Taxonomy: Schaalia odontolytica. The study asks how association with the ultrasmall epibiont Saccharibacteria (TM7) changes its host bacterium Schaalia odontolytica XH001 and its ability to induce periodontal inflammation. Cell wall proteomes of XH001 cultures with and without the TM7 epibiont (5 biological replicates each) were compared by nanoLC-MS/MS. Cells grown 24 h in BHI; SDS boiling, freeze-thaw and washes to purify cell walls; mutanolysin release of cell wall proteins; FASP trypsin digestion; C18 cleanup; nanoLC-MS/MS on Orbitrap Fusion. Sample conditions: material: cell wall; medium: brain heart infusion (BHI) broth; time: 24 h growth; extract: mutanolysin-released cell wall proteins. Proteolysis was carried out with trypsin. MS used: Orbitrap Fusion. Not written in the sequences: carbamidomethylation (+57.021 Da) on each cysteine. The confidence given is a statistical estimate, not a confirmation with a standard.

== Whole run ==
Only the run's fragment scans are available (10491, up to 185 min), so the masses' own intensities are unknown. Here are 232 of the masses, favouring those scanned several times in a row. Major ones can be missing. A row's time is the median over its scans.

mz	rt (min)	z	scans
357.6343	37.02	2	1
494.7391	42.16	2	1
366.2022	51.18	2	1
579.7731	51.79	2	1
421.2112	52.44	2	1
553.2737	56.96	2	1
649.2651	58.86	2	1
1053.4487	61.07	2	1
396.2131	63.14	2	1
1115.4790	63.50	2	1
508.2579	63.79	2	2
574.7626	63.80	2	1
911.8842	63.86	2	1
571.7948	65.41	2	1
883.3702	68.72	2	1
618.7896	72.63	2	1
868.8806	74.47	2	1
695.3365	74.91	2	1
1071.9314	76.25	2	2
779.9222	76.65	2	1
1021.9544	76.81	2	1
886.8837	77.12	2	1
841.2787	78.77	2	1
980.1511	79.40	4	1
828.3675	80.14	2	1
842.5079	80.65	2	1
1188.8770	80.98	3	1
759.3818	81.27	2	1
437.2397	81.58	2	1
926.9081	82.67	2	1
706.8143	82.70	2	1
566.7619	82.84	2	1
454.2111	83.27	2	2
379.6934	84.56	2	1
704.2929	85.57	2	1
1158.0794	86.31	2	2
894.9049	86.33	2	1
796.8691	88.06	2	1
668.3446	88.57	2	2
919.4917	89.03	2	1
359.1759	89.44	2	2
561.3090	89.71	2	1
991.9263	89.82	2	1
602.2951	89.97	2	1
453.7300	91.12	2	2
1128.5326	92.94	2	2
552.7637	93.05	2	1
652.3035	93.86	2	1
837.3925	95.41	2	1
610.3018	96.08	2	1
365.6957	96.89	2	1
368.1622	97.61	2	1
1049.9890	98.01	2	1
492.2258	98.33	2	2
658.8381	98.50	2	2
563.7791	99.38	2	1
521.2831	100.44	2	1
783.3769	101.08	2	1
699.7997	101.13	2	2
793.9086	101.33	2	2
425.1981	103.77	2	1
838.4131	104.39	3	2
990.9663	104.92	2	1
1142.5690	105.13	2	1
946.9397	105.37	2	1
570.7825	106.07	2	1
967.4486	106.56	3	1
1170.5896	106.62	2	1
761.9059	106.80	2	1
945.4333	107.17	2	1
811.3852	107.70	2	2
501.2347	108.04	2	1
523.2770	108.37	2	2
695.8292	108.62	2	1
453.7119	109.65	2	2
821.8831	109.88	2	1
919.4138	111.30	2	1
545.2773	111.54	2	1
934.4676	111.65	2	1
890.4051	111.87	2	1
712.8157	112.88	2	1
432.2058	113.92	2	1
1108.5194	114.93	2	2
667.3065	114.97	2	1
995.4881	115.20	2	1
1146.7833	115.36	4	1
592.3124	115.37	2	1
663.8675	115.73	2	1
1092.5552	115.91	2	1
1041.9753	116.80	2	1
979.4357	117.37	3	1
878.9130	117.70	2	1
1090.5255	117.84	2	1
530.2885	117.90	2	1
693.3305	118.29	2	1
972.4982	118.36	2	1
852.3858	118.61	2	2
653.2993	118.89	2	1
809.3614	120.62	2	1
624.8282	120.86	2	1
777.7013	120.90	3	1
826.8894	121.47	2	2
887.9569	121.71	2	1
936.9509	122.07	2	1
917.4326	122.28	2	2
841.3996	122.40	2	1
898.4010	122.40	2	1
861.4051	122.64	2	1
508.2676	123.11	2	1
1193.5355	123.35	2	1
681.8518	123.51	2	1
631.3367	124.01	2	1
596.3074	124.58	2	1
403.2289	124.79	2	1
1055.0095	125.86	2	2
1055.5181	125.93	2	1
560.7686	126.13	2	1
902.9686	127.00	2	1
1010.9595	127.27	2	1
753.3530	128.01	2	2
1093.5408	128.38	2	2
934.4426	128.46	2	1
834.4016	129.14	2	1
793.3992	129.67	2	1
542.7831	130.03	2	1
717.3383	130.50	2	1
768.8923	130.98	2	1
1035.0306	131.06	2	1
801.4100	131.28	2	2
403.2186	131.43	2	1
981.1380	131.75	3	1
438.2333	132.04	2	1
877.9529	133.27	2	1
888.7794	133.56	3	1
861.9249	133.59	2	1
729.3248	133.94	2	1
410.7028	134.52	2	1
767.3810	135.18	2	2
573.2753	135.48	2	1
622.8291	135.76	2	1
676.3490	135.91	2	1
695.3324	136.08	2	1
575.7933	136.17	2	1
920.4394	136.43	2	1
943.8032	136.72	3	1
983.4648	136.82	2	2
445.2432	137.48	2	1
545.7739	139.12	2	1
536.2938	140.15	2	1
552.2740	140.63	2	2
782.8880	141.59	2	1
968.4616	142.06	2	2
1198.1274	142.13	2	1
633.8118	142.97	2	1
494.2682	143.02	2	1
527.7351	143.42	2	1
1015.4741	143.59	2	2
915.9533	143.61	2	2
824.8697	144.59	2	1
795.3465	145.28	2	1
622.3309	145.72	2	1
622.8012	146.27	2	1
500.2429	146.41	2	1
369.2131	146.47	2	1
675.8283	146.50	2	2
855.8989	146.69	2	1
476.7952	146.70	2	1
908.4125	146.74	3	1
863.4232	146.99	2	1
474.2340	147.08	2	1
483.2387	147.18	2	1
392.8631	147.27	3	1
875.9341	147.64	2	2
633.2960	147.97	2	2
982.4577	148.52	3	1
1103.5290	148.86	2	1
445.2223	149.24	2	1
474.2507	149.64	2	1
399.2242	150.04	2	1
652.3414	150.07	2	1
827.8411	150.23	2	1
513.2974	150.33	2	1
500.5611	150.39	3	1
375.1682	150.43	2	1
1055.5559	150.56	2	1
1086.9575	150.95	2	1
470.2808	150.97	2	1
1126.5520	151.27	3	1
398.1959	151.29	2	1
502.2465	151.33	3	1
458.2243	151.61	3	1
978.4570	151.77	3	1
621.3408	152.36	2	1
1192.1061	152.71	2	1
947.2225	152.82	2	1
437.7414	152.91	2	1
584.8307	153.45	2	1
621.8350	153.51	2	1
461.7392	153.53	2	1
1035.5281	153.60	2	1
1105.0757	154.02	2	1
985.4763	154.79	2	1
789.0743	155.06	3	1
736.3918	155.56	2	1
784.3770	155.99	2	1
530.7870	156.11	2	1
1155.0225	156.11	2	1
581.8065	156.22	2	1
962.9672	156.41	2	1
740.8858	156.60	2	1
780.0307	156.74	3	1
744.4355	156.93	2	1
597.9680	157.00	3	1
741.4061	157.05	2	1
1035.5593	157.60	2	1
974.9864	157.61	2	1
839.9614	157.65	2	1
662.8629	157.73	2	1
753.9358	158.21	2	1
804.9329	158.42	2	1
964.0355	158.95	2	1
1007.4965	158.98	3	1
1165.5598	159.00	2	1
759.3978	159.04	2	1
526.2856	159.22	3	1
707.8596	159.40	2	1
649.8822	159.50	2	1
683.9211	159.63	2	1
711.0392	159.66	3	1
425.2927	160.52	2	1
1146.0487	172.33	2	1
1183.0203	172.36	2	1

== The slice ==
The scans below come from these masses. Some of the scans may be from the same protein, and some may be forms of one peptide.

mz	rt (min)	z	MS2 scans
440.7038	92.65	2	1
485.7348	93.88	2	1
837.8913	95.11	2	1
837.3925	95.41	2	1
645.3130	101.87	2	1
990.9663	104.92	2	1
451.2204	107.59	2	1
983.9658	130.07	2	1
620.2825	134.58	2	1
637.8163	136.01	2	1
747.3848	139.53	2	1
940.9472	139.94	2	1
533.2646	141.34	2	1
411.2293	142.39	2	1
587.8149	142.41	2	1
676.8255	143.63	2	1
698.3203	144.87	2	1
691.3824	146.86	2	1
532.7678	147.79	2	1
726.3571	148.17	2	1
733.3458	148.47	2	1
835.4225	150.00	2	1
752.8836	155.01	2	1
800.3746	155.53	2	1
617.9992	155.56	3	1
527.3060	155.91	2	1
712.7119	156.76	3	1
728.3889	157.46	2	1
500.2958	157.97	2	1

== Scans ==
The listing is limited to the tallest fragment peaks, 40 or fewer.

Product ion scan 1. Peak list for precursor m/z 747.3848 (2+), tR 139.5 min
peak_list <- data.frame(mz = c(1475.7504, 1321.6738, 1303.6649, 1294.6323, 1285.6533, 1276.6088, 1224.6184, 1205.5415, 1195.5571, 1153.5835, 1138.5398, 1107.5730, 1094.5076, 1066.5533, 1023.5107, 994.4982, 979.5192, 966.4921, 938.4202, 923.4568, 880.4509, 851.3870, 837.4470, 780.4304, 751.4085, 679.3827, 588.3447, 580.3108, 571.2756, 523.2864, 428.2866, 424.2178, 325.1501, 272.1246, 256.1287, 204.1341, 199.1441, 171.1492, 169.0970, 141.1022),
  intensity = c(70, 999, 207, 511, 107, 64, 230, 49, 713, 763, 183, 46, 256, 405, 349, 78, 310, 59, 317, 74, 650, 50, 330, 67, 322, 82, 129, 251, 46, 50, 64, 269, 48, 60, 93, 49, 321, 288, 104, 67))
Peptide: ATPASSVEYSAGVVR
Certainty: 99%
Protein: RNA helicase (APY09_05325, A0A0V8RS62)
Peaks accounted for: y6 at 588.3447, y7 at 751.4085, y8 at 880.4509, y9 at 979.5192, y10 at 1066.5533, y11 at 1153.5835, y12 at 1224.6184, y13 at 1321.6738, y13-H2O at 1303.6649, internal PA-CO at 141.1022, internal PA at 169.0970, internal VV-CO at 171.1492, internal VV at 199.1441, internal PAS at 256.1287, internal PASSVE at 571.2756

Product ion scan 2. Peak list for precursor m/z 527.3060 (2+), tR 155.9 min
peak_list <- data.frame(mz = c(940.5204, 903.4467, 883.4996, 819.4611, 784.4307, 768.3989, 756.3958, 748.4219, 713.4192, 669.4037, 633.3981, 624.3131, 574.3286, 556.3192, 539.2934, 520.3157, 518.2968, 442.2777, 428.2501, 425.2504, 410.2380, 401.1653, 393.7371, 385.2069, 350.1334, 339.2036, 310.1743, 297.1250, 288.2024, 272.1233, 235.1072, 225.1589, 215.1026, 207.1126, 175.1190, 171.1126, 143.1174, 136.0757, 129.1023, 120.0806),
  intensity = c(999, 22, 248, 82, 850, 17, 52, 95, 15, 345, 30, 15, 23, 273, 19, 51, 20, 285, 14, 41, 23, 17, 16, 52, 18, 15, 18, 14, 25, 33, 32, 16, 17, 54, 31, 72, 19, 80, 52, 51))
Peptide: IGVDLNPGLR
Certainty: 99%
Protein: Sporulation initiation inhibitor protein soj (soj_1, A0A2X0VMU9)
Peaks accounted for: y1 at 175.1190, y2 at 288.2024, y4 at 442.2777, y5 at 556.3192, y6 at 669.4037, y7 at 784.4307, y8 at 883.4996, y9 at 940.5204, b2 at 171.1126, b4 at 385.2069, y4-NH3 at 425.2504, y5-NH3 at 539.2934, a2 at 143.1174, p-H2O^2 at 518.2968, internal VD at 215.1026, internal GVD at 272.1233

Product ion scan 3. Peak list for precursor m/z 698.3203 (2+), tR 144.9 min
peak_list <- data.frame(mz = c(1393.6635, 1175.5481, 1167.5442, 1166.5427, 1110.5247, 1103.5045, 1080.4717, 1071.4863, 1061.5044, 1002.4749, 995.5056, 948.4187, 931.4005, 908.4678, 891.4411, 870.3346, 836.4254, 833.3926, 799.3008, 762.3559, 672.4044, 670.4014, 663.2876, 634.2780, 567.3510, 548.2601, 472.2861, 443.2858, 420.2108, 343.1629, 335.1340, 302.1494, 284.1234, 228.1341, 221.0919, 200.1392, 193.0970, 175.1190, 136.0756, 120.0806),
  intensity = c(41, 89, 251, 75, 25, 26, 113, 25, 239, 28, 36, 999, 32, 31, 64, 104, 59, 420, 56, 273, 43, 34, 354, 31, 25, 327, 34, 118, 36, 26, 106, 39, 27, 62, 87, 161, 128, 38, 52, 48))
Peptide: GYNIDAVDGAMNR
Certainty: 99%
Protein: Cell division protein DivIVA (APY09_07190, A0A0V8RT38)
Peaks accounted for: y1 at 175.1190, y5 at 548.2601, y6 at 663.2876, y7 at 762.3559, y8 at 833.3926, y9 at 948.4187, y10 at 1061.5044, y11 at 1175.5481, b2 at 221.0919, b3 at 335.1340, b6 at 634.2780, y9-NH3 at 931.4005, a2 at 193.0970, internal NI-CO at 200.1392, internal NI at 228.1341, internal NID at 343.1629, immonium Y at 136.0756

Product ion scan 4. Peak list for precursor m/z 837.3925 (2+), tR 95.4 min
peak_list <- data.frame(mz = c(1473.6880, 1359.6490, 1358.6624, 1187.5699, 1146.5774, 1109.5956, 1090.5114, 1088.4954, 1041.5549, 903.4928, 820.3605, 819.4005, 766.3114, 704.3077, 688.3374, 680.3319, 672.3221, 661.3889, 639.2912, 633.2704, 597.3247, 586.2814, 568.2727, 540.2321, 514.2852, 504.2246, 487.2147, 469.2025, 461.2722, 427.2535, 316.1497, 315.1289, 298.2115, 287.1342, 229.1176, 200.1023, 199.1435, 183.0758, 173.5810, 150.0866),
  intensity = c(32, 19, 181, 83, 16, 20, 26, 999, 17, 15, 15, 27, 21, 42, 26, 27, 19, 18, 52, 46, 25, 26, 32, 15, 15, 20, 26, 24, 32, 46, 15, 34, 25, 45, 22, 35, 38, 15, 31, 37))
Peptide: AQDPDDQNQTVNTVK selected as M+1
Certainty: 90%
Protein: RNA helicase (APY09_05325, A0A0V8RS62)
Peaks accounted for: y4 at 461.2722, y6 at 661.3889, y8 at 903.4928, y10 at 1146.5774, y12 at 1358.6624, y13 at 1473.6880, b2 at 200.1023, b3 at 315.1289, b2-NH3 at 183.0758, a3 at 287.1342

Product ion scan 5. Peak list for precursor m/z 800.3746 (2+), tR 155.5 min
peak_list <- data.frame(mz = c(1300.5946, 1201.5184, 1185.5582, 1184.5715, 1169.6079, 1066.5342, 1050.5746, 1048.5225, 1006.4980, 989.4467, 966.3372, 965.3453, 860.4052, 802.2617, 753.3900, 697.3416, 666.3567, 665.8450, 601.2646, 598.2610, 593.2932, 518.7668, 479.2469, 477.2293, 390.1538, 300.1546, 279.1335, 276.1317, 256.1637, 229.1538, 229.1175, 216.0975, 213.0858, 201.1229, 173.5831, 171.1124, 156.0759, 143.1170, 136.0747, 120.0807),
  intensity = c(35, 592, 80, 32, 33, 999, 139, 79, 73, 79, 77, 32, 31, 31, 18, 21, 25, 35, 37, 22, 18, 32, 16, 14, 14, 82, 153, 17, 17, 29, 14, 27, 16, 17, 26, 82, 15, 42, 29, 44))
Peptide: AVEVPDEYVMEYR
Certainty: 99%
Protein: Transcription termination/antitermination protein NusG (nusG, A0A0V8S071)
Peaks accounted for: y4 at 598.2610, y5 at 697.3416, y6 at 860.4052, y7 at 989.4467, y9 at 1201.5184, y9^2 at 601.2646, y10 at 1300.5946, b2 at 171.1124, b3 at 300.1546, b6-H2O at 593.2932, a2 at 143.1170, immonium Y at 136.0747

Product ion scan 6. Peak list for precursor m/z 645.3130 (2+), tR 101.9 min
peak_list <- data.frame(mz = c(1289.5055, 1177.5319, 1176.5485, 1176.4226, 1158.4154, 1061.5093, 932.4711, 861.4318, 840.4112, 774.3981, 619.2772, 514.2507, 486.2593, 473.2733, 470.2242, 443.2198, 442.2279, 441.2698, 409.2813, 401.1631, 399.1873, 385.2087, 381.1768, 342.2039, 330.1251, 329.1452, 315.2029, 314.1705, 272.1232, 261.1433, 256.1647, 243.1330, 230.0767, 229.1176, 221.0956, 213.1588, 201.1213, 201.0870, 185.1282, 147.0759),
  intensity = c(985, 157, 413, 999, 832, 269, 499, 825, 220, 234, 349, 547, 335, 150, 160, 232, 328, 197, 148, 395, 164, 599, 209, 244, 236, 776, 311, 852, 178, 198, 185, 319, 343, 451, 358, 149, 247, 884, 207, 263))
Peptide: IDEASDSVSAPAK
Certainty: 99%
Protein: Thymidylate kinase (tmk, A0A0V8RZJ3)
Peaks accounted for: y3 at 315.2029, y5 at 473.2733, y8 at 774.3981, y9 at 861.4318, y10 at 932.4711, y11 at 1061.5093, y12 at 1176.5485, b2 at 229.1176, a2 at 201.1213

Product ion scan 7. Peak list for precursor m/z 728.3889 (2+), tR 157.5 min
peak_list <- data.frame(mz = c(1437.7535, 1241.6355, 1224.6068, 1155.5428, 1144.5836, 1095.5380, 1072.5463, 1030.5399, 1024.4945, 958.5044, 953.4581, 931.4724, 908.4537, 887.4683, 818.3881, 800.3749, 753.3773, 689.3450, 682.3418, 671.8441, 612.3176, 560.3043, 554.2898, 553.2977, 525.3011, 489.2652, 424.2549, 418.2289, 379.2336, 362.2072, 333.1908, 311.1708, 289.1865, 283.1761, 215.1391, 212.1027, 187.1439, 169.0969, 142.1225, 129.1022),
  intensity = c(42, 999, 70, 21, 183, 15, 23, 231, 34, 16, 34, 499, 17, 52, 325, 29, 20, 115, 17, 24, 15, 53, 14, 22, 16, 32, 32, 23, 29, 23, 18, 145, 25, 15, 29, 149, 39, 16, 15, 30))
Peptide: LTPNVLEEAAEAAK
Certainty: 99%
Protein: Transcription termination/antitermination protein NusG (nusG, A0A0V8S071)
Peaks accounted for: y3 at 289.1865, y4 at 418.2289, y5 at 489.2652, y6 at 560.3043, y7 at 689.3450, y8 at 818.3881, y9 at 931.4724, y10 at 1030.5399, y11 at 1144.5836, y12 at 1241.6355, y13^2 at 671.8441, b2 at 215.1391, b5 at 525.3011, y1-H2O at 129.1022, y8-H2O at 800.3749, y12-NH3 at 1224.6068, y12-H2O^2 at 612.3176, a2 at 187.1439, internal PN at 212.1027, internal PNV at 311.1708, internal PNVL at 424.2549, internal PNVLE at 553.2977, internal PNVLEE at 682.3418

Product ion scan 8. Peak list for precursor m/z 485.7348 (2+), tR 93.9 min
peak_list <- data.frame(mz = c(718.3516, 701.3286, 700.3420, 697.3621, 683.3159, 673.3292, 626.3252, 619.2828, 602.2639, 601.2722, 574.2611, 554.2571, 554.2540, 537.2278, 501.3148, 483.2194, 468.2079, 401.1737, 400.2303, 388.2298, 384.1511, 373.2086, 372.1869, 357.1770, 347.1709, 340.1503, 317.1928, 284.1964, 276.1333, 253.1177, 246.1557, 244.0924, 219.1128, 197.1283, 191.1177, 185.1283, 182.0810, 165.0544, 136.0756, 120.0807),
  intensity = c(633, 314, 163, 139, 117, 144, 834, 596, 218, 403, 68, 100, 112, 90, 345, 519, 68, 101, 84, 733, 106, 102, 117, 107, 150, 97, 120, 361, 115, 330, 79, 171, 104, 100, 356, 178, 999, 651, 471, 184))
Peptide: SGEAPEGAPR
Certainty: 70%
Protein: RNA helicase (APY09_05325, A0A0V8RS62), if the peptide is right
Peaks accounted for: y4 at 400.2303, y6 at 626.3252, y7 at 697.3621

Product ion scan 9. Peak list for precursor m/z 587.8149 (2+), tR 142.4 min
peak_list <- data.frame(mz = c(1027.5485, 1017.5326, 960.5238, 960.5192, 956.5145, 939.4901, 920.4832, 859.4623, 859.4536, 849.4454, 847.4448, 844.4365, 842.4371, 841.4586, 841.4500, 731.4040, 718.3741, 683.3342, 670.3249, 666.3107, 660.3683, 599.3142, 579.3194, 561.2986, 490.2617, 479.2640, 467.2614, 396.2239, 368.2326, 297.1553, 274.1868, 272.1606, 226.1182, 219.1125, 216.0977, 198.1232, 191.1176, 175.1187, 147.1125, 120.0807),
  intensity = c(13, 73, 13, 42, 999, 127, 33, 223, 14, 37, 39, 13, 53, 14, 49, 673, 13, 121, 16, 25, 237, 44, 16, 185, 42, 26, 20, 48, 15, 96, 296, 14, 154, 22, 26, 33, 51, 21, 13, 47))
Peptide: FAPQAVATDVR
Certainty: 99%
Protein: Large ribosomal subunit protein uL22 (rplV, A0A0V8RY53)
Peaks accounted for: y1 at 175.1187, y2 at 274.1868, y4 at 490.2617, y5 at 561.2986, y6 at 660.3683, y7 at 731.4040, y8 at 859.4623, y9 at 956.5145, y10 at 1027.5485, b2 at 219.1125, y8-H2O at 841.4500, y8-NH3 at 842.4371, y9-NH3 at 939.4901, a2 at 191.1176, internal PQ-CO at 198.1232, internal PQ at 226.1182, internal VAT at 272.1606, internal APQ at 297.1553, internal PQAV at 396.2239, internal PQAVA at 467.2614, immonium F at 120.0807

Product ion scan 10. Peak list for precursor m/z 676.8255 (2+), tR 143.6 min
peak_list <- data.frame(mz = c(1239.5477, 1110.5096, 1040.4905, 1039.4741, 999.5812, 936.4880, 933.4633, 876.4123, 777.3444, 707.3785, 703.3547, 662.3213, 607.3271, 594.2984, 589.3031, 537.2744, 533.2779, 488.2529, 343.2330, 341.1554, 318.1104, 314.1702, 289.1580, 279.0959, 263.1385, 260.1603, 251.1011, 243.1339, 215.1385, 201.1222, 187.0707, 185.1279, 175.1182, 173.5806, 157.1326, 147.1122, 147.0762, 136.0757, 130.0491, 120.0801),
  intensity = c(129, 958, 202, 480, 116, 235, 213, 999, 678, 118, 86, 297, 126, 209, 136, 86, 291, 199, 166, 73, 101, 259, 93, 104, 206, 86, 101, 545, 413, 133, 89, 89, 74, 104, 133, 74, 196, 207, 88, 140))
Peptide: LEAYVDEGPTMK
Certainty: 99%
Protein: Large ribosomal subunit protein uL22 (rplV, A0A0V8RY53)
Peaks accounted for: y1 at 147.1122, y5 at 533.2779, y6 at 662.3213, y7 at 777.3444, y8 at 876.4123, y9 at 1039.4741, y10 at 1110.5096, y11 at 1239.5477, b2 at 243.1339, b3 at 314.1702, a2 at 215.1385, internal EG at 187.0707, internal YV at 263.1385, immonium Y at 136.0757

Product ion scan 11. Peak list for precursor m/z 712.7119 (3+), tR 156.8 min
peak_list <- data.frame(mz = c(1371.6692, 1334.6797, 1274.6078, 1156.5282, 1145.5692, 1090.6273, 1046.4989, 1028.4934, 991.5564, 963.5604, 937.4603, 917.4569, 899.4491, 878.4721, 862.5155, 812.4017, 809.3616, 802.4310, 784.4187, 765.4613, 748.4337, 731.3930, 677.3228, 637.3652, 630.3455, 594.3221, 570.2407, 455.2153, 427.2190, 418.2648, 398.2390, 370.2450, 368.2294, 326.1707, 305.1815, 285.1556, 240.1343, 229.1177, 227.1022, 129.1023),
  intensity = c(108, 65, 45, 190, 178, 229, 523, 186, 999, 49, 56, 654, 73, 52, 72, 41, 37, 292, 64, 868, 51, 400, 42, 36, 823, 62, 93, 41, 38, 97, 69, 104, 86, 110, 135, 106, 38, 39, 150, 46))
Peptide: LGNIKPAAPEVEDATPDITGK
Certainty: 99%
Protein: RNA helicase (APY09_05325, A0A0V8RS62)
Peaks accounted for: y3 at 305.1815, y4 at 418.2648, y6 at 630.3455, y7 at 731.3930, y8 at 802.4310, y9 at 917.4569, y10 at 1046.4989, y11 at 1145.5692, y12 at 1274.6078, y13 at 1371.6692, b3 at 285.1556, b4 at 398.2390, b8 at 765.4613, b9 at 862.5155, b10 at 991.5564, b11 at 1090.6273, y1-H2O at 129.1023, y8-H2O at 784.4187, y9-H2O at 899.4491, y10-H2O at 1028.4934, b8-NH3 at 748.4337, a4 at 370.2450, a10 at 963.5604, internal PE at 227.1022, internal EV at 229.1177, internal PAA at 240.1343, internal PEV at 326.1707, internal KPAA at 368.2294, internal TPDI at 427.2190, internal PEVE at 455.2153, internal PEVED at 570.2407

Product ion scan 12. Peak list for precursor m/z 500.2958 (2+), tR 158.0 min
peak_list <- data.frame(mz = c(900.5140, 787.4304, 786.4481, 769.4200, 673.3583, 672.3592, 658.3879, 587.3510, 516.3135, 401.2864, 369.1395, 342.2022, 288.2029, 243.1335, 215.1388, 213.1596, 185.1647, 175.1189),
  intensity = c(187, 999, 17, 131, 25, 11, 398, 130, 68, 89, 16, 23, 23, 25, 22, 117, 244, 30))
Peptide: VLEAADILR
Certainty: 99%
Protein: Large ribosomal subunit protein uL22 (rplV, A0A0V8RY53)
Peaks accounted for: y1 at 175.1189, y2 at 288.2029, y3 at 401.2864, y4 at 516.3135, y5 at 587.3510, y6 at 658.3879, y7 at 787.4304, y8 at 900.5140, b2 at 213.1596, b3 at 342.2022, y7-H2O at 769.4200, a2 at 185.1647, internal LE-CO at 215.1388, internal LE at 243.1335

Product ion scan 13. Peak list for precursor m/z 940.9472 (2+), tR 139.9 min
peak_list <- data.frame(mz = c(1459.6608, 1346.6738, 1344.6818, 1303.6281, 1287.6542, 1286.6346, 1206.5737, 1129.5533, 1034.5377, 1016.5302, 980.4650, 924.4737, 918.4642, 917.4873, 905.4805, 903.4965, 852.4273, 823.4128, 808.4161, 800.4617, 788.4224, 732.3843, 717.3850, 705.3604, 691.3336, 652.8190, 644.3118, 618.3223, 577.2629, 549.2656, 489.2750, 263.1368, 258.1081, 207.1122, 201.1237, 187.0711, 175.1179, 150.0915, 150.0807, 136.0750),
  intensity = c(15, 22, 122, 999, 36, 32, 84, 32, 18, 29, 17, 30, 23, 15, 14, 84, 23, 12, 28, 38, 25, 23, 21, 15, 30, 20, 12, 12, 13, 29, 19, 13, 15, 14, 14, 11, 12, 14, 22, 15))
Peptide: AYEGGVPPEQFSSEQVR selected as M+1
Certainty: 90%
Protein: Cell division protein DivIVA (APY09_07190, A0A0V8RT38)
Peaks accounted for: y1 at 175.1179, y5 at 618.3223, y6 at 705.3604, y7 at 852.4273, y8 at 980.4650, y10 at 1206.5737, y11 at 1303.6281, b6 at 577.2629, a2 at 207.1122, a6 at 549.2656, internal EG at 187.0711, internal EQ at 258.1081, immonium Y at 136.0750

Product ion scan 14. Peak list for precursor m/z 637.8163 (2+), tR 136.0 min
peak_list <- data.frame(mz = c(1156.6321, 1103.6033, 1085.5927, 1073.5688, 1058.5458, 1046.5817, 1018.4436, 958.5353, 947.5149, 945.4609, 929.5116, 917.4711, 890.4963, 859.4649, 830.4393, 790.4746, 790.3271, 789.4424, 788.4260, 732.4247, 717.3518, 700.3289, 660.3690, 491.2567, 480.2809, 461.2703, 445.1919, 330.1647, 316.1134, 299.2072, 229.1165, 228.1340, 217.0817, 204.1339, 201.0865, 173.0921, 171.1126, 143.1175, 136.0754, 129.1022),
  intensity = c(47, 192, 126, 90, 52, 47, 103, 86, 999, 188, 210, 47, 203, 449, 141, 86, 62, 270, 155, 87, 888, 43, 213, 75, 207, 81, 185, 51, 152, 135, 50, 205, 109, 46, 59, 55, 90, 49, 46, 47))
Peptide: TDLDIPEGTTGR
Certainty: 90%
Protein: RNA helicase (APY09_05325, A0A0V8RS62)
Peaks accounted for: y5 at 491.2567, y7 at 717.3518, y8 at 830.4393, y9 at 945.4609, y10 at 1058.5458, b2 at 217.0817, b3 at 330.1647, b4 at 445.1919, y7-NH3 at 700.3289

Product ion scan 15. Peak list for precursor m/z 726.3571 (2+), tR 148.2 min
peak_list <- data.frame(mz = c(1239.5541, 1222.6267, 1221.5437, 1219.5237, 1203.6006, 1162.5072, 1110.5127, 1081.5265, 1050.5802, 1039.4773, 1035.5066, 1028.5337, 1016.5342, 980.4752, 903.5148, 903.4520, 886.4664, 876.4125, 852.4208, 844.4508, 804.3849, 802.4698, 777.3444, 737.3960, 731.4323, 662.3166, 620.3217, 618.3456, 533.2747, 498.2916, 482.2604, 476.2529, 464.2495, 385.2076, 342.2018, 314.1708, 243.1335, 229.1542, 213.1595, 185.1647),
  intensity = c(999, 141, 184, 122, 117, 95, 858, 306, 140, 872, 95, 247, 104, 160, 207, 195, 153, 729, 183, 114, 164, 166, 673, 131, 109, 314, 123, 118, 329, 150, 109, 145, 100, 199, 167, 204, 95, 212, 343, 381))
Relative to scan 10, the neutral mass is about 99.06 Da heavier. Shared peaks include scan 10's y5, y6, y7, y8, y9, y10 and y11. Shifted by that mass: scan 10's b2 to 342.2018 (b3 here).
Peptide: VLEAYVDEGPTMK
Certainty: 99%
Protein: Large ribosomal subunit protein uL22 (rplV, A0A0V8RY53)
Peaks accounted for: y4 at 476.2529, y5 at 533.2747, y6 at 662.3166, y7 at 777.3444, y8 at 876.4125, y9 at 1039.4773, y10 at 1110.5127, y11 at 1239.5541, b2 at 213.1595, b3 at 342.2018, y11-H2O at 1221.5437, a2 at 185.1647, internal LE at 243.1335, internal LEA at 314.1708

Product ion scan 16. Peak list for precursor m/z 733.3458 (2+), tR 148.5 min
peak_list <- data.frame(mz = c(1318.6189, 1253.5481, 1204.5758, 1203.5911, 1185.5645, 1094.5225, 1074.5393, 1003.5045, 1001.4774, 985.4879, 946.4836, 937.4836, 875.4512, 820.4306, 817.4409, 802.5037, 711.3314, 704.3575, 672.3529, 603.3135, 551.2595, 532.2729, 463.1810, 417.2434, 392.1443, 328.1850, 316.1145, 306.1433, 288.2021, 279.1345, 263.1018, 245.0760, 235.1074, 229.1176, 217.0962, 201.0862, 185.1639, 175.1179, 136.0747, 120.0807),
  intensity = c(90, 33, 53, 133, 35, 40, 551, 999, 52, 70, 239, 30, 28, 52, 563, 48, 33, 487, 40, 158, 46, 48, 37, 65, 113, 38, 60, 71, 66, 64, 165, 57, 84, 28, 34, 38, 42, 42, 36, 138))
Peptide: FDEAGELTADEIR
Certainty: 99%
Protein: Cell division protein DivIVA (APY09_07190, A0A0V8RT38)
Peaks accounted for: y1 at 175.1179, y2 at 288.2021, y3 at 417.2434, y4 at 532.2729, y5 at 603.3135, y6 at 704.3575, y7 at 817.4409, y8 at 946.4836, y9 at 1003.5045, y10 at 1074.5393, y11 at 1203.5911, y12 at 1318.6189, b2 at 263.1018, b3 at 392.1443, b4 at 463.1810, y9-H2O at 985.4879, y11-H2O at 1185.5645, a2 at 235.1074, internal EA at 201.0862, internal DE at 245.0760, internal DEA at 316.1145, immonium F at 120.0807

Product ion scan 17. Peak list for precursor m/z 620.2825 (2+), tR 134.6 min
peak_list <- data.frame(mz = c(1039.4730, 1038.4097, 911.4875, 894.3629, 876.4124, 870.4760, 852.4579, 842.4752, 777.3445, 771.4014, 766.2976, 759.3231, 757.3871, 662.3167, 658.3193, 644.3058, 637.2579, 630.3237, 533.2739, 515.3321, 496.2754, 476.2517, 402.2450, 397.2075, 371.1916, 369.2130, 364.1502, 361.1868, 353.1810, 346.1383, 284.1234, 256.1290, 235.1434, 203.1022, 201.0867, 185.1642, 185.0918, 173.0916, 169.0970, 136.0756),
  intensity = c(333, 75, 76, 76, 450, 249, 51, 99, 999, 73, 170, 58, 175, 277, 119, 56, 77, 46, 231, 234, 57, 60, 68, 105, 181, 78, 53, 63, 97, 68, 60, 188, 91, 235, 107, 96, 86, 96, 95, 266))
Compared with scan 10, this peptide measures about 113.09 Da lighter. Recurring here: scan 10's y5, y6, y7, y8 and y9. Shifted by that mass: that scan's b3 to 201.0867 (b2 here).
Peptide: EAYVDEGPTMK
Certainty: 99%
Protein: Large ribosomal subunit protein uL22 (rplV, A0A0V8RY53)
Peaks accounted for: y4 at 476.2517, y5 at 533.2739, y6 at 662.3167, y7 at 777.3445, y8 at 876.4124, y9 at 1039.4730, b2 at 201.0867, b3 at 364.1502, y3-H2O at 361.1868, y6-H2O at 644.3058, b3-H2O at 346.1383, a2 at 173.0916, internal GPT at 256.1290, internal EGP at 284.1234, immonium Y at 136.0756

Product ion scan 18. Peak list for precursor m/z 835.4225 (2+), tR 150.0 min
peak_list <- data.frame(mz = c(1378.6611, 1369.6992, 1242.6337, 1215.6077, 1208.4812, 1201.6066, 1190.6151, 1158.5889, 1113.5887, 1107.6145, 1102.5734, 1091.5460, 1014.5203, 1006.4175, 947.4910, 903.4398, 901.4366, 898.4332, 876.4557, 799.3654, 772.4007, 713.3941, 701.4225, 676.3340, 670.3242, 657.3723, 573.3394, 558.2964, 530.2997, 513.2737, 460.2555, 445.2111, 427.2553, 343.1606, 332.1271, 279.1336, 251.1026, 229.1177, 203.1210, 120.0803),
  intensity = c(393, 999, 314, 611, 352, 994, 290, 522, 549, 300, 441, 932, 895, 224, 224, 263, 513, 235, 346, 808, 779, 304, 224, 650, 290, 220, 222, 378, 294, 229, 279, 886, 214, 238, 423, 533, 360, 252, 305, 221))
Peptide: AGLDAEVLEDLGGSAPR
Certainty: 90%
Protein: RNA helicase (APY09_05325, A0A0V8RS62)
Peaks accounted for: y7 at 657.3723, y8 at 772.4007, y9 at 901.4366, y10 at 1014.5203, y11 at 1113.5887, y12 at 1242.6337

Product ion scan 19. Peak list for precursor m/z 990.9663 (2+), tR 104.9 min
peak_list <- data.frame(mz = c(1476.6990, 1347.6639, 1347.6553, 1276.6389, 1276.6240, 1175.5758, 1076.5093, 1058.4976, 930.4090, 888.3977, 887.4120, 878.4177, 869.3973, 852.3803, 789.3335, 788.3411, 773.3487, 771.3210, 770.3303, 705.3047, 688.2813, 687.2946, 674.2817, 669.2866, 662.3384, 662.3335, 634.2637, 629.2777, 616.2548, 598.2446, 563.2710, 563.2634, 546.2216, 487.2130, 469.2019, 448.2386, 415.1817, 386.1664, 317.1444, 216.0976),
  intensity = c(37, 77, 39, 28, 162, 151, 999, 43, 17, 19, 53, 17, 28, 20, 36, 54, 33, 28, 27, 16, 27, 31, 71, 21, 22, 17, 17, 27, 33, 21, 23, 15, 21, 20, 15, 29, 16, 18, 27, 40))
Peptide: TNTSTEATVPTTDVDATEK
Certainty: 99%
Protein: RNA helicase (APY09_05325, A0A0V8RS62)
Peaks accounted for: y4 at 448.2386, y5 at 563.2634, y6 at 662.3335, y10 at 1076.5093, y11 at 1175.5758, y12 at 1276.6240, y13 at 1347.6639, y14 at 1476.6990, b2 at 216.0976, b3 at 317.1444, b6 at 634.2637, b7 at 705.3047, y10-H2O at 1058.4976, b4-H2O at 386.1664, b5-H2O at 487.2130, b6-H2O at 616.2548, b7-H2O at 687.2946, b7-NH3 at 688.2813, b8-H2O at 788.3411, b9-H2O at 887.4120, b9-NH3 at 888.3977, internal PTTD at 415.1817, internal PTTDVD at 629.2777

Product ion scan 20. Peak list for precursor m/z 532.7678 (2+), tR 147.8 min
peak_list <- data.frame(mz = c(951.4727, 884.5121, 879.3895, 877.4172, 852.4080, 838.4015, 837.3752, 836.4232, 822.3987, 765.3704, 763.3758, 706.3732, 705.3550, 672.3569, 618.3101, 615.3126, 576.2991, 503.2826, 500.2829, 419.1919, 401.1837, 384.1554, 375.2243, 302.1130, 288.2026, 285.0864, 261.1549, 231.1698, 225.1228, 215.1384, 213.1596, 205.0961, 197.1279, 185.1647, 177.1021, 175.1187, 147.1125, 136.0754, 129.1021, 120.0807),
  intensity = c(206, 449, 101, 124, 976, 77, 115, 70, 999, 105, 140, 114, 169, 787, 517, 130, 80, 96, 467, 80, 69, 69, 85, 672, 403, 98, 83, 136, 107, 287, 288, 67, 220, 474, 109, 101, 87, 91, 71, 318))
Peptide: ELGFDQVEK
Certainty: 99%
Protein: Transcription termination/antitermination protein NusG (nusG, A0A0V8S071)
Peaks accounted for: y1 at 147.1125, y3 at 375.2243, y4 at 503.2826, y5 at 618.3101, y6 at 765.3704, y7 at 822.3987, y1-H2O at 129.1021, b2-H2O at 225.1228, a2 at 215.1384, immonium F at 120.0807

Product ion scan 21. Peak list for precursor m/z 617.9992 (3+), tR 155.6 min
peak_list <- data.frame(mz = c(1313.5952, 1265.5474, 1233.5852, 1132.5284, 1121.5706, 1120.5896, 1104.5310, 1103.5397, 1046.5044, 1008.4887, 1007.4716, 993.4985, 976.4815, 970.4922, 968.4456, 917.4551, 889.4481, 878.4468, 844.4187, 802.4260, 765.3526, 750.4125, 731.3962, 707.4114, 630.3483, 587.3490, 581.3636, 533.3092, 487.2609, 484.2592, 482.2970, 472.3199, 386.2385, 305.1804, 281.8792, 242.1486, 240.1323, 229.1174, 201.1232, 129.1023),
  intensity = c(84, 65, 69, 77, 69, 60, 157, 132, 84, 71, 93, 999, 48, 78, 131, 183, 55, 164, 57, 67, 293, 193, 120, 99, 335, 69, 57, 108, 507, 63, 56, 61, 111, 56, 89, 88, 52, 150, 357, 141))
Compared with scan 11, this peptide measures about 284.14 Da lighter. The peaks in common include that scan's y3, y6, y7, y8, y9 and y10. Shifted by that mass: scan 11's b10 to 707.4114 (b7 here).
Peptide: IKPAAPEVEDATPDITGK
Certainty: 90%
Protein: RNA helicase (APY09_05325, A0A0V8RS62)
Peaks accounted for: y3 at 305.1804, y6 at 630.3483, y7 at 731.3962, y8 at 802.4260, y9 at 917.4551, y10 at 1046.5044, b7 at 707.4114, b11 at 1121.5706, y1-H2O at 129.1023, y4-NH3^2 at 201.1232, b17-H2O^2 at 844.4187, internal PAA at 240.1323

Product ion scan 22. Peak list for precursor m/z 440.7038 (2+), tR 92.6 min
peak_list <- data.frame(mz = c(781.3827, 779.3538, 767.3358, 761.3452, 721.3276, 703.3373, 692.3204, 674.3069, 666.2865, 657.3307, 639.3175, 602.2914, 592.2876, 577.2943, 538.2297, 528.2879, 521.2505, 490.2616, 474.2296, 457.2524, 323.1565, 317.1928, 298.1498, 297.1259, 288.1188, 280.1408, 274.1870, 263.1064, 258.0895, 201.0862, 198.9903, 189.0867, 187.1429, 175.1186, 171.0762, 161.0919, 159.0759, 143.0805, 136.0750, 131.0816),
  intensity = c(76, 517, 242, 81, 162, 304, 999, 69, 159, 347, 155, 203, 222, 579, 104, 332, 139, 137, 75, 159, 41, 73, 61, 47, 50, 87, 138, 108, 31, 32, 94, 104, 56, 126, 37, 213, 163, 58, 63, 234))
Peptide: TSDSSEVR
Certainty: 98%
Protein: Histidine--tRNA ligase (APY09_08205, A0A0V8RR23)
Peaks accounted for: y1 at 175.1186, y2 at 274.1870, y4 at 490.2616, y5 at 577.2943, y6 at 692.3204, y7 at 779.3538, b2 at 189.0867, y6-H2O at 674.3069, y7-H2O at 761.3452, b2-H2O at 171.0762, a2 at 161.0919

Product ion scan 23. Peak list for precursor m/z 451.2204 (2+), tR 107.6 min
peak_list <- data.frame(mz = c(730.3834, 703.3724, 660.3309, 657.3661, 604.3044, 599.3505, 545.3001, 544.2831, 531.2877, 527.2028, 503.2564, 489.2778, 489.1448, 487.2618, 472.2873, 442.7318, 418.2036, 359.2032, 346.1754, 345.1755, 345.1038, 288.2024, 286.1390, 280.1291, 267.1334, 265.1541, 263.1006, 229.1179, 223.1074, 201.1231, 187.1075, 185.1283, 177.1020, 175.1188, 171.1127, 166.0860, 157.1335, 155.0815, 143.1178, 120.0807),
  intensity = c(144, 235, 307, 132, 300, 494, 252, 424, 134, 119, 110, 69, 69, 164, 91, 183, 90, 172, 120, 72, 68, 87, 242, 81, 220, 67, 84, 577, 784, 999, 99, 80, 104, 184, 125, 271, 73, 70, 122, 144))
Peptide: EDLGGSAPR
Certainty: 80%
Protein: RNA helicase (APY09_05325, A0A0V8RS62), if the peptide is right
Peaks accounted for: y1 at 175.1188, y5 at 487.2618, y6 at 544.2831, y7 at 657.3661

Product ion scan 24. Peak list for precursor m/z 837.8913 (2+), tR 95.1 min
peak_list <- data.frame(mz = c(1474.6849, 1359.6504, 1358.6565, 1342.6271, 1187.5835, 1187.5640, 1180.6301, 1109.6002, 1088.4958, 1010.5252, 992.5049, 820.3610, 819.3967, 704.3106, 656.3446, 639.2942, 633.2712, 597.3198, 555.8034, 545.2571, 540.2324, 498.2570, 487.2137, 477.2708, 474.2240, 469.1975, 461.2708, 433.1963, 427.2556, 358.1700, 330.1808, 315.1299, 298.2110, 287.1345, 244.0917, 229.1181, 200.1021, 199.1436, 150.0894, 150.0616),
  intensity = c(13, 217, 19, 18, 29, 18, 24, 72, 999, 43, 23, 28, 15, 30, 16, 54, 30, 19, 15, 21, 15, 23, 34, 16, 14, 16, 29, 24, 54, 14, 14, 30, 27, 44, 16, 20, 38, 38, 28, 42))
Peptide: AQDPDDQN[+0.9840]QTVNTVK selected as M+1
Certainty: 20%
Other possibilities: AQDPDDQNQ[+0.9840]TVNTVK selected as M+1, probability 5%; AQDPDDQ[+0.9840]NQTVNTVK selected as M+1, probability 5%
Protein: RNA helicase (APY09_05325, A0A0V8RS62), if the peptide is right
Peaks accounted for, assuming the first: y4 at 461.2708, y12 at 1359.6504, y13 at 1474.6849, b2 at 200.1021, b3 at 315.1299, y12-NH3 at 1342.6271, a3 at 287.1345

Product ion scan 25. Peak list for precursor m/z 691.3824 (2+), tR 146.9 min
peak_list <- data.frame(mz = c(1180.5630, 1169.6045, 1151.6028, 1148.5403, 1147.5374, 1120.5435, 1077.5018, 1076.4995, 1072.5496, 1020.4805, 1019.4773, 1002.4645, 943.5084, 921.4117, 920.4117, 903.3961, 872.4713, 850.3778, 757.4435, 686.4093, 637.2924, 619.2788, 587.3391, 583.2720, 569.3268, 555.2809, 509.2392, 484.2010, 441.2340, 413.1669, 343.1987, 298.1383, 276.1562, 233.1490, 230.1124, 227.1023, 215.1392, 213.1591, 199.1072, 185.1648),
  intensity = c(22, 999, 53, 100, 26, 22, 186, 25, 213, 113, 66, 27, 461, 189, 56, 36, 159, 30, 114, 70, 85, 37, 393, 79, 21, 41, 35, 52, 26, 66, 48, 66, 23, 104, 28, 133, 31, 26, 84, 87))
Peptide: VLPEADAVPTIEK
Certainty: 99%
Protein: Histidine--tRNA ligase (APY09_08205, A0A0V8RR23)
Peaks accounted for: y2 at 276.1562, y5 at 587.3391, y6 at 686.4093, y7 at 757.4435, y8 at 872.4713, y9 at 943.5084, y10 at 1072.5496, y11 at 1169.6045, b2 at 213.1591, y5-H2O at 569.3268, y11-H2O at 1151.6028, a2 at 185.1648, internal PT at 199.1072, internal TI at 215.1392, internal PE at 227.1023, internal PEA at 298.1383, internal PEAD at 413.1669, internal PTIE at 441.2340, internal PEADA at 484.2010, internal PEADAV at 583.2720

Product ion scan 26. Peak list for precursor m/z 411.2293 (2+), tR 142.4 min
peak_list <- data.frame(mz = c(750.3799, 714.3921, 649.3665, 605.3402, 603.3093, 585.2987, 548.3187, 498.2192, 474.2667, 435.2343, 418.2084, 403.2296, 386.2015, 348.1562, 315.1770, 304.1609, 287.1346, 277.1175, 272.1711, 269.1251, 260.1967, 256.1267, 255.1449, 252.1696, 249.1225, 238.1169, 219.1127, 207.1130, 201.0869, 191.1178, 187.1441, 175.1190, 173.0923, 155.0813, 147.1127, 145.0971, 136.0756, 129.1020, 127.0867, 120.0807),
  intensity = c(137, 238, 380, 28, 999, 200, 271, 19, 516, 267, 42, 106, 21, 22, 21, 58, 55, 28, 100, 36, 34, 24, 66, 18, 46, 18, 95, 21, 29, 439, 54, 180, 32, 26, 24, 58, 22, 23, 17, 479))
Peptide: ATTLYPR
Certainty: 90%
Protein: Cell division protein DivIVA (APY09_07190, A0A0V8RT38)
Peaks accounted for: y1 at 175.1190, y2 at 272.1711, y3 at 435.2343, y4 at 548.3187, y5 at 649.3665, b2 at 173.0923, y2-NH3 at 255.1449, y3-NH3 at 418.2084, b2-H2O at 155.0813, b3-H2O at 256.1267, a2 at 145.0971, immonium Y at 136.0756

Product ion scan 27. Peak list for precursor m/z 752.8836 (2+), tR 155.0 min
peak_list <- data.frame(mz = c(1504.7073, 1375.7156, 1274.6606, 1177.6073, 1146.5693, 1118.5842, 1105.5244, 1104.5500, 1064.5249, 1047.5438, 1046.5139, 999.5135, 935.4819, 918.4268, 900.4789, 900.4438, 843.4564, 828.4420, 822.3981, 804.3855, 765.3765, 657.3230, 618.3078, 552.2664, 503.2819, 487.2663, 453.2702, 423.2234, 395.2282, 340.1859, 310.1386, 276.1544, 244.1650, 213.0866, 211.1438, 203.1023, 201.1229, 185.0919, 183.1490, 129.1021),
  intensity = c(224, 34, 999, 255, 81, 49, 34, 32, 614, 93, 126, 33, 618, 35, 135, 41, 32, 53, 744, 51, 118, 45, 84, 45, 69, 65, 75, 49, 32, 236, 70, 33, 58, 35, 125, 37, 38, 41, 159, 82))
Against scan 20, this peptide measures about 440.23 Da heavier. The peaks in common include scan 20's y4, y5, y6 and y7.
Peptide: ETPLELGFDQVEK
Certainty: 99%
Protein: Transcription termination/antitermination protein NusG (nusG, A0A0V8S071)
Peaks accounted for: y2 at 276.1544, y4 at 503.2819, y5 at 618.3078, y6 at 765.3765, y7 at 822.3981, y8 at 935.4819, y9 at 1064.5249, y10 at 1177.6073, y11 at 1274.6606, y12 at 1375.7156, y1-H2O at 129.1021, y7-H2O at 804.3855, y9-H2O at 1046.5139, b2-H2O at 213.0866, b3-H2O at 310.1386, b4-H2O at 423.2234, b5-H2O at 552.2664, a2 at 203.1023, internal PL-CO at 183.1490, internal PL at 211.1438, internal PLE at 340.1859, internal PLEL at 453.2702

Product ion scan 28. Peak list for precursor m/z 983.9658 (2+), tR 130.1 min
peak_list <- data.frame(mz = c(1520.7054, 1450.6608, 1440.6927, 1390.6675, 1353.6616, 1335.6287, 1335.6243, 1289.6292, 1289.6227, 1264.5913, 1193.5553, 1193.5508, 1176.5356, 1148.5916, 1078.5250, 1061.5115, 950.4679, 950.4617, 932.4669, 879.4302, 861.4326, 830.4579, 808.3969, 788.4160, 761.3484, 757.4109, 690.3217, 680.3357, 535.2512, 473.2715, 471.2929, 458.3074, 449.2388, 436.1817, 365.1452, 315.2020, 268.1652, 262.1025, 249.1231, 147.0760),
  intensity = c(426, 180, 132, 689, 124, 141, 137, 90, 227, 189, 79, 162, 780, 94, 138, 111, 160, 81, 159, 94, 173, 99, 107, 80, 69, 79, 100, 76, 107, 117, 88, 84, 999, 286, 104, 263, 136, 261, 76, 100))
Compared with scan 6, the neutral mass is about 677.31 Da heavier. Shared peaks include scan 6's y3, y5, y9, y10, y11 and y12.
Peptide: FEGGSVTIDEASDSVSAPAK
Certainty: 90%
Protein: Thymidylate kinase (tmk, A0A0V8RZJ3)
Peaks accounted for: y3 at 315.2020, y5 at 473.2715, y9 at 861.4326, y10 at 932.4669, y11 at 1061.5115, y12 at 1176.5356, y13 at 1289.6227, y14 at 1390.6675, y17-H2O^2 at 808.3969, a2 at 249.1231
Further peaks fit a co-eluting peptide: TGVHEGVQAAQDAANAAIDQ, charge 2, m/z 983.47; its peaks: y1 at 147.0760, y2 at 262.1025, b7 at 680.3357, b9 at 879.4302, b10 at 950.4679, b11 at 1078.5250, b12 at 1193.5553, b13 at 1264.5913, b14 at 1335.6287, b16 at 1520.7054

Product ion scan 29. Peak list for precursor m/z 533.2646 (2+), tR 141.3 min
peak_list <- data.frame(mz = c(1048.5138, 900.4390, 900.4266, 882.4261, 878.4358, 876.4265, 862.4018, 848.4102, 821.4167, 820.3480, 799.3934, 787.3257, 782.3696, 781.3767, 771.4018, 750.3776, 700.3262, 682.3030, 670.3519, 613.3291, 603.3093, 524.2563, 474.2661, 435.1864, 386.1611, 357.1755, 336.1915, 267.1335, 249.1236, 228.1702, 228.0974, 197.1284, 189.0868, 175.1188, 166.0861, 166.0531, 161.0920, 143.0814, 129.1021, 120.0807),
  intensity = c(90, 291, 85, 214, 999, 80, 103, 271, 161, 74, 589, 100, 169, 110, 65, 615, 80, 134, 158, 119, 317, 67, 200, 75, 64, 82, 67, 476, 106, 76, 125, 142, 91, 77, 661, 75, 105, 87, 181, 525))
Peptide: VKAENAGETF
Certainty: 99%
Protein: Large ribosomal subunit protein uL22 (rplV, A0A0V8RY53)
Peaks accounted for: y1 at 166.0861, y2 at 267.1335, b2 at 228.1702, b6 at 613.3291, b7 at 670.3519, b8 at 799.3934, b9 at 900.4390, y2-H2O at 249.1236, y4-H2O at 435.1864, y8-H2O at 820.3480, b8-H2O at 781.3767, b8-NH3 at 782.3696, b9-H2O at 882.4261, a8 at 771.4018, p-H2O^2 at 524.2563, immonium F at 120.0807

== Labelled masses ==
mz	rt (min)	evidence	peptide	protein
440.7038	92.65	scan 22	TSDSSEVR	Histidine--tRNA ligase (A0A0V8RR23)
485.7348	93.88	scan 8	SGEAPEGAPR (uncertain)	RNA helicase (A0A0V8RS62), if the peptide is right
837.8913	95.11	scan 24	AQDPDDQN[+0.9840]QTVNTVK selected as M+1 (only a guess)	RNA helicase (A0A0V8RS62), if the peptide is right
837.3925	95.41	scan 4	AQDPDDQNQTVNTVK selected as M+1	RNA helicase (A0A0V8RS62)
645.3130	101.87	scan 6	IDEASDSVSAPAK	tmk
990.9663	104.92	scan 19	TNTSTEATVPTTDVDATEK	RNA helicase (A0A0V8RS62)
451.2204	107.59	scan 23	EDLGGSAPR (uncertain)	RNA helicase (A0A0V8RS62), if the peptide is right
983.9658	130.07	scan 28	FEGGSVTIDEASDSVSAPAK	tmk
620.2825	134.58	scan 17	EAYVDEGPTMK	rplV
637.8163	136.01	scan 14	TDLDIPEGTTGR	RNA helicase (A0A0V8RS62)
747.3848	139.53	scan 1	ATPASSVEYSAGVVR	RNA helicase (A0A0V8RS62)
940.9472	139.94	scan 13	AYEGGVPPEQFSSEQVR selected as M+1	Cell division protein DivIVA (A0A0V8RT38)
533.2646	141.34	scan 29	VKAENAGETF	rplV
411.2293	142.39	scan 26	ATTLYPR	Cell division protein DivIVA (A0A0V8RT38)
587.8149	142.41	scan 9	FAPQAVATDVR	rplV
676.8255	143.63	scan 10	LEAYVDEGPTMK	rplV
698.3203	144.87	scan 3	GYNIDAVDGAMNR	Cell division protein DivIVA (A0A0V8RT38)
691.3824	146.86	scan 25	VLPEADAVPTIEK	Histidine--tRNA ligase (A0A0V8RR23)
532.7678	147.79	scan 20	ELGFDQVEK	nusG
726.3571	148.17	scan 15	VLEAYVDEGPTMK	rplV
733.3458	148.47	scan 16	FDEAGELTADEIR	Cell division protein DivIVA (A0A0V8RT38)
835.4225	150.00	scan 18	AGLDAEVLEDLGGSAPR	RNA helicase (A0A0V8RS62)
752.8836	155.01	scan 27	ETPLELGFDQVEK	nusG
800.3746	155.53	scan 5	AVEVPDEYVMEYR	nusG
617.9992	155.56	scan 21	IKPAAPEVEDATPDITGK	RNA helicase (A0A0V8RS62)
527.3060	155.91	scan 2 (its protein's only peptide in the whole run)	IGVDLNPGLR	Sporulation initiation inhibitor protein soj (A0A2X0VMU9) (rests on one peptide)
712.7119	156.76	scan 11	LGNIKPAAPEVEDATPDITGK	RNA helicase (A0A0V8RS62)
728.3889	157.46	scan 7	LTPNVLEEAAEAAK	nusG
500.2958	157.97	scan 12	VLEAADILR	rplV

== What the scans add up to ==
- Scans 1, 4, 11, 14, 18, 19 and 21: 7 peptides of RNA helicase (APY09_05325, A0A0V8RS62). These scans cover residues 2-56, 276-290, 452-463 and 472-488 of its 588 residues. Scans 8, 23 and 24 may belong here too.
- Scans 3, 13, 16 and 26: 4 peptides of Cell division protein DivIVA (APY09_07190, A0A0V8RT38). These scans cover residues 29-45, 55-67, 97-103 and 137-149 of its 182 residues.
- Scans 5, 7, 20 and 27: 4 peptides of Transcription termination/antitermination protein NusG (nusG, A0A0V8S071). These scans cover residues 115-127, 185-198 and 251-263 of its 266 residues.
- Scans 6 and 28: 2 peptides of Thymidylate kinase (tmk, A0A0V8RZJ3). These scans cover residues 204-223 of its 269 residues.
- Scans 9, 10, 12, 15, 17 and 29: 6 peptides of Large ribosomal subunit protein uL22 (rplV, A0A0V8RY53). These scans cover residues 29-48, 60-69 and 76-88 of its 123 residues.
- Scans 22 and 25: 2 peptides of Histidine--tRNA ligase (APY09_08205, A0A0V8RR23). These scans cover residues 233-240 and 435-447 of its 450 residues.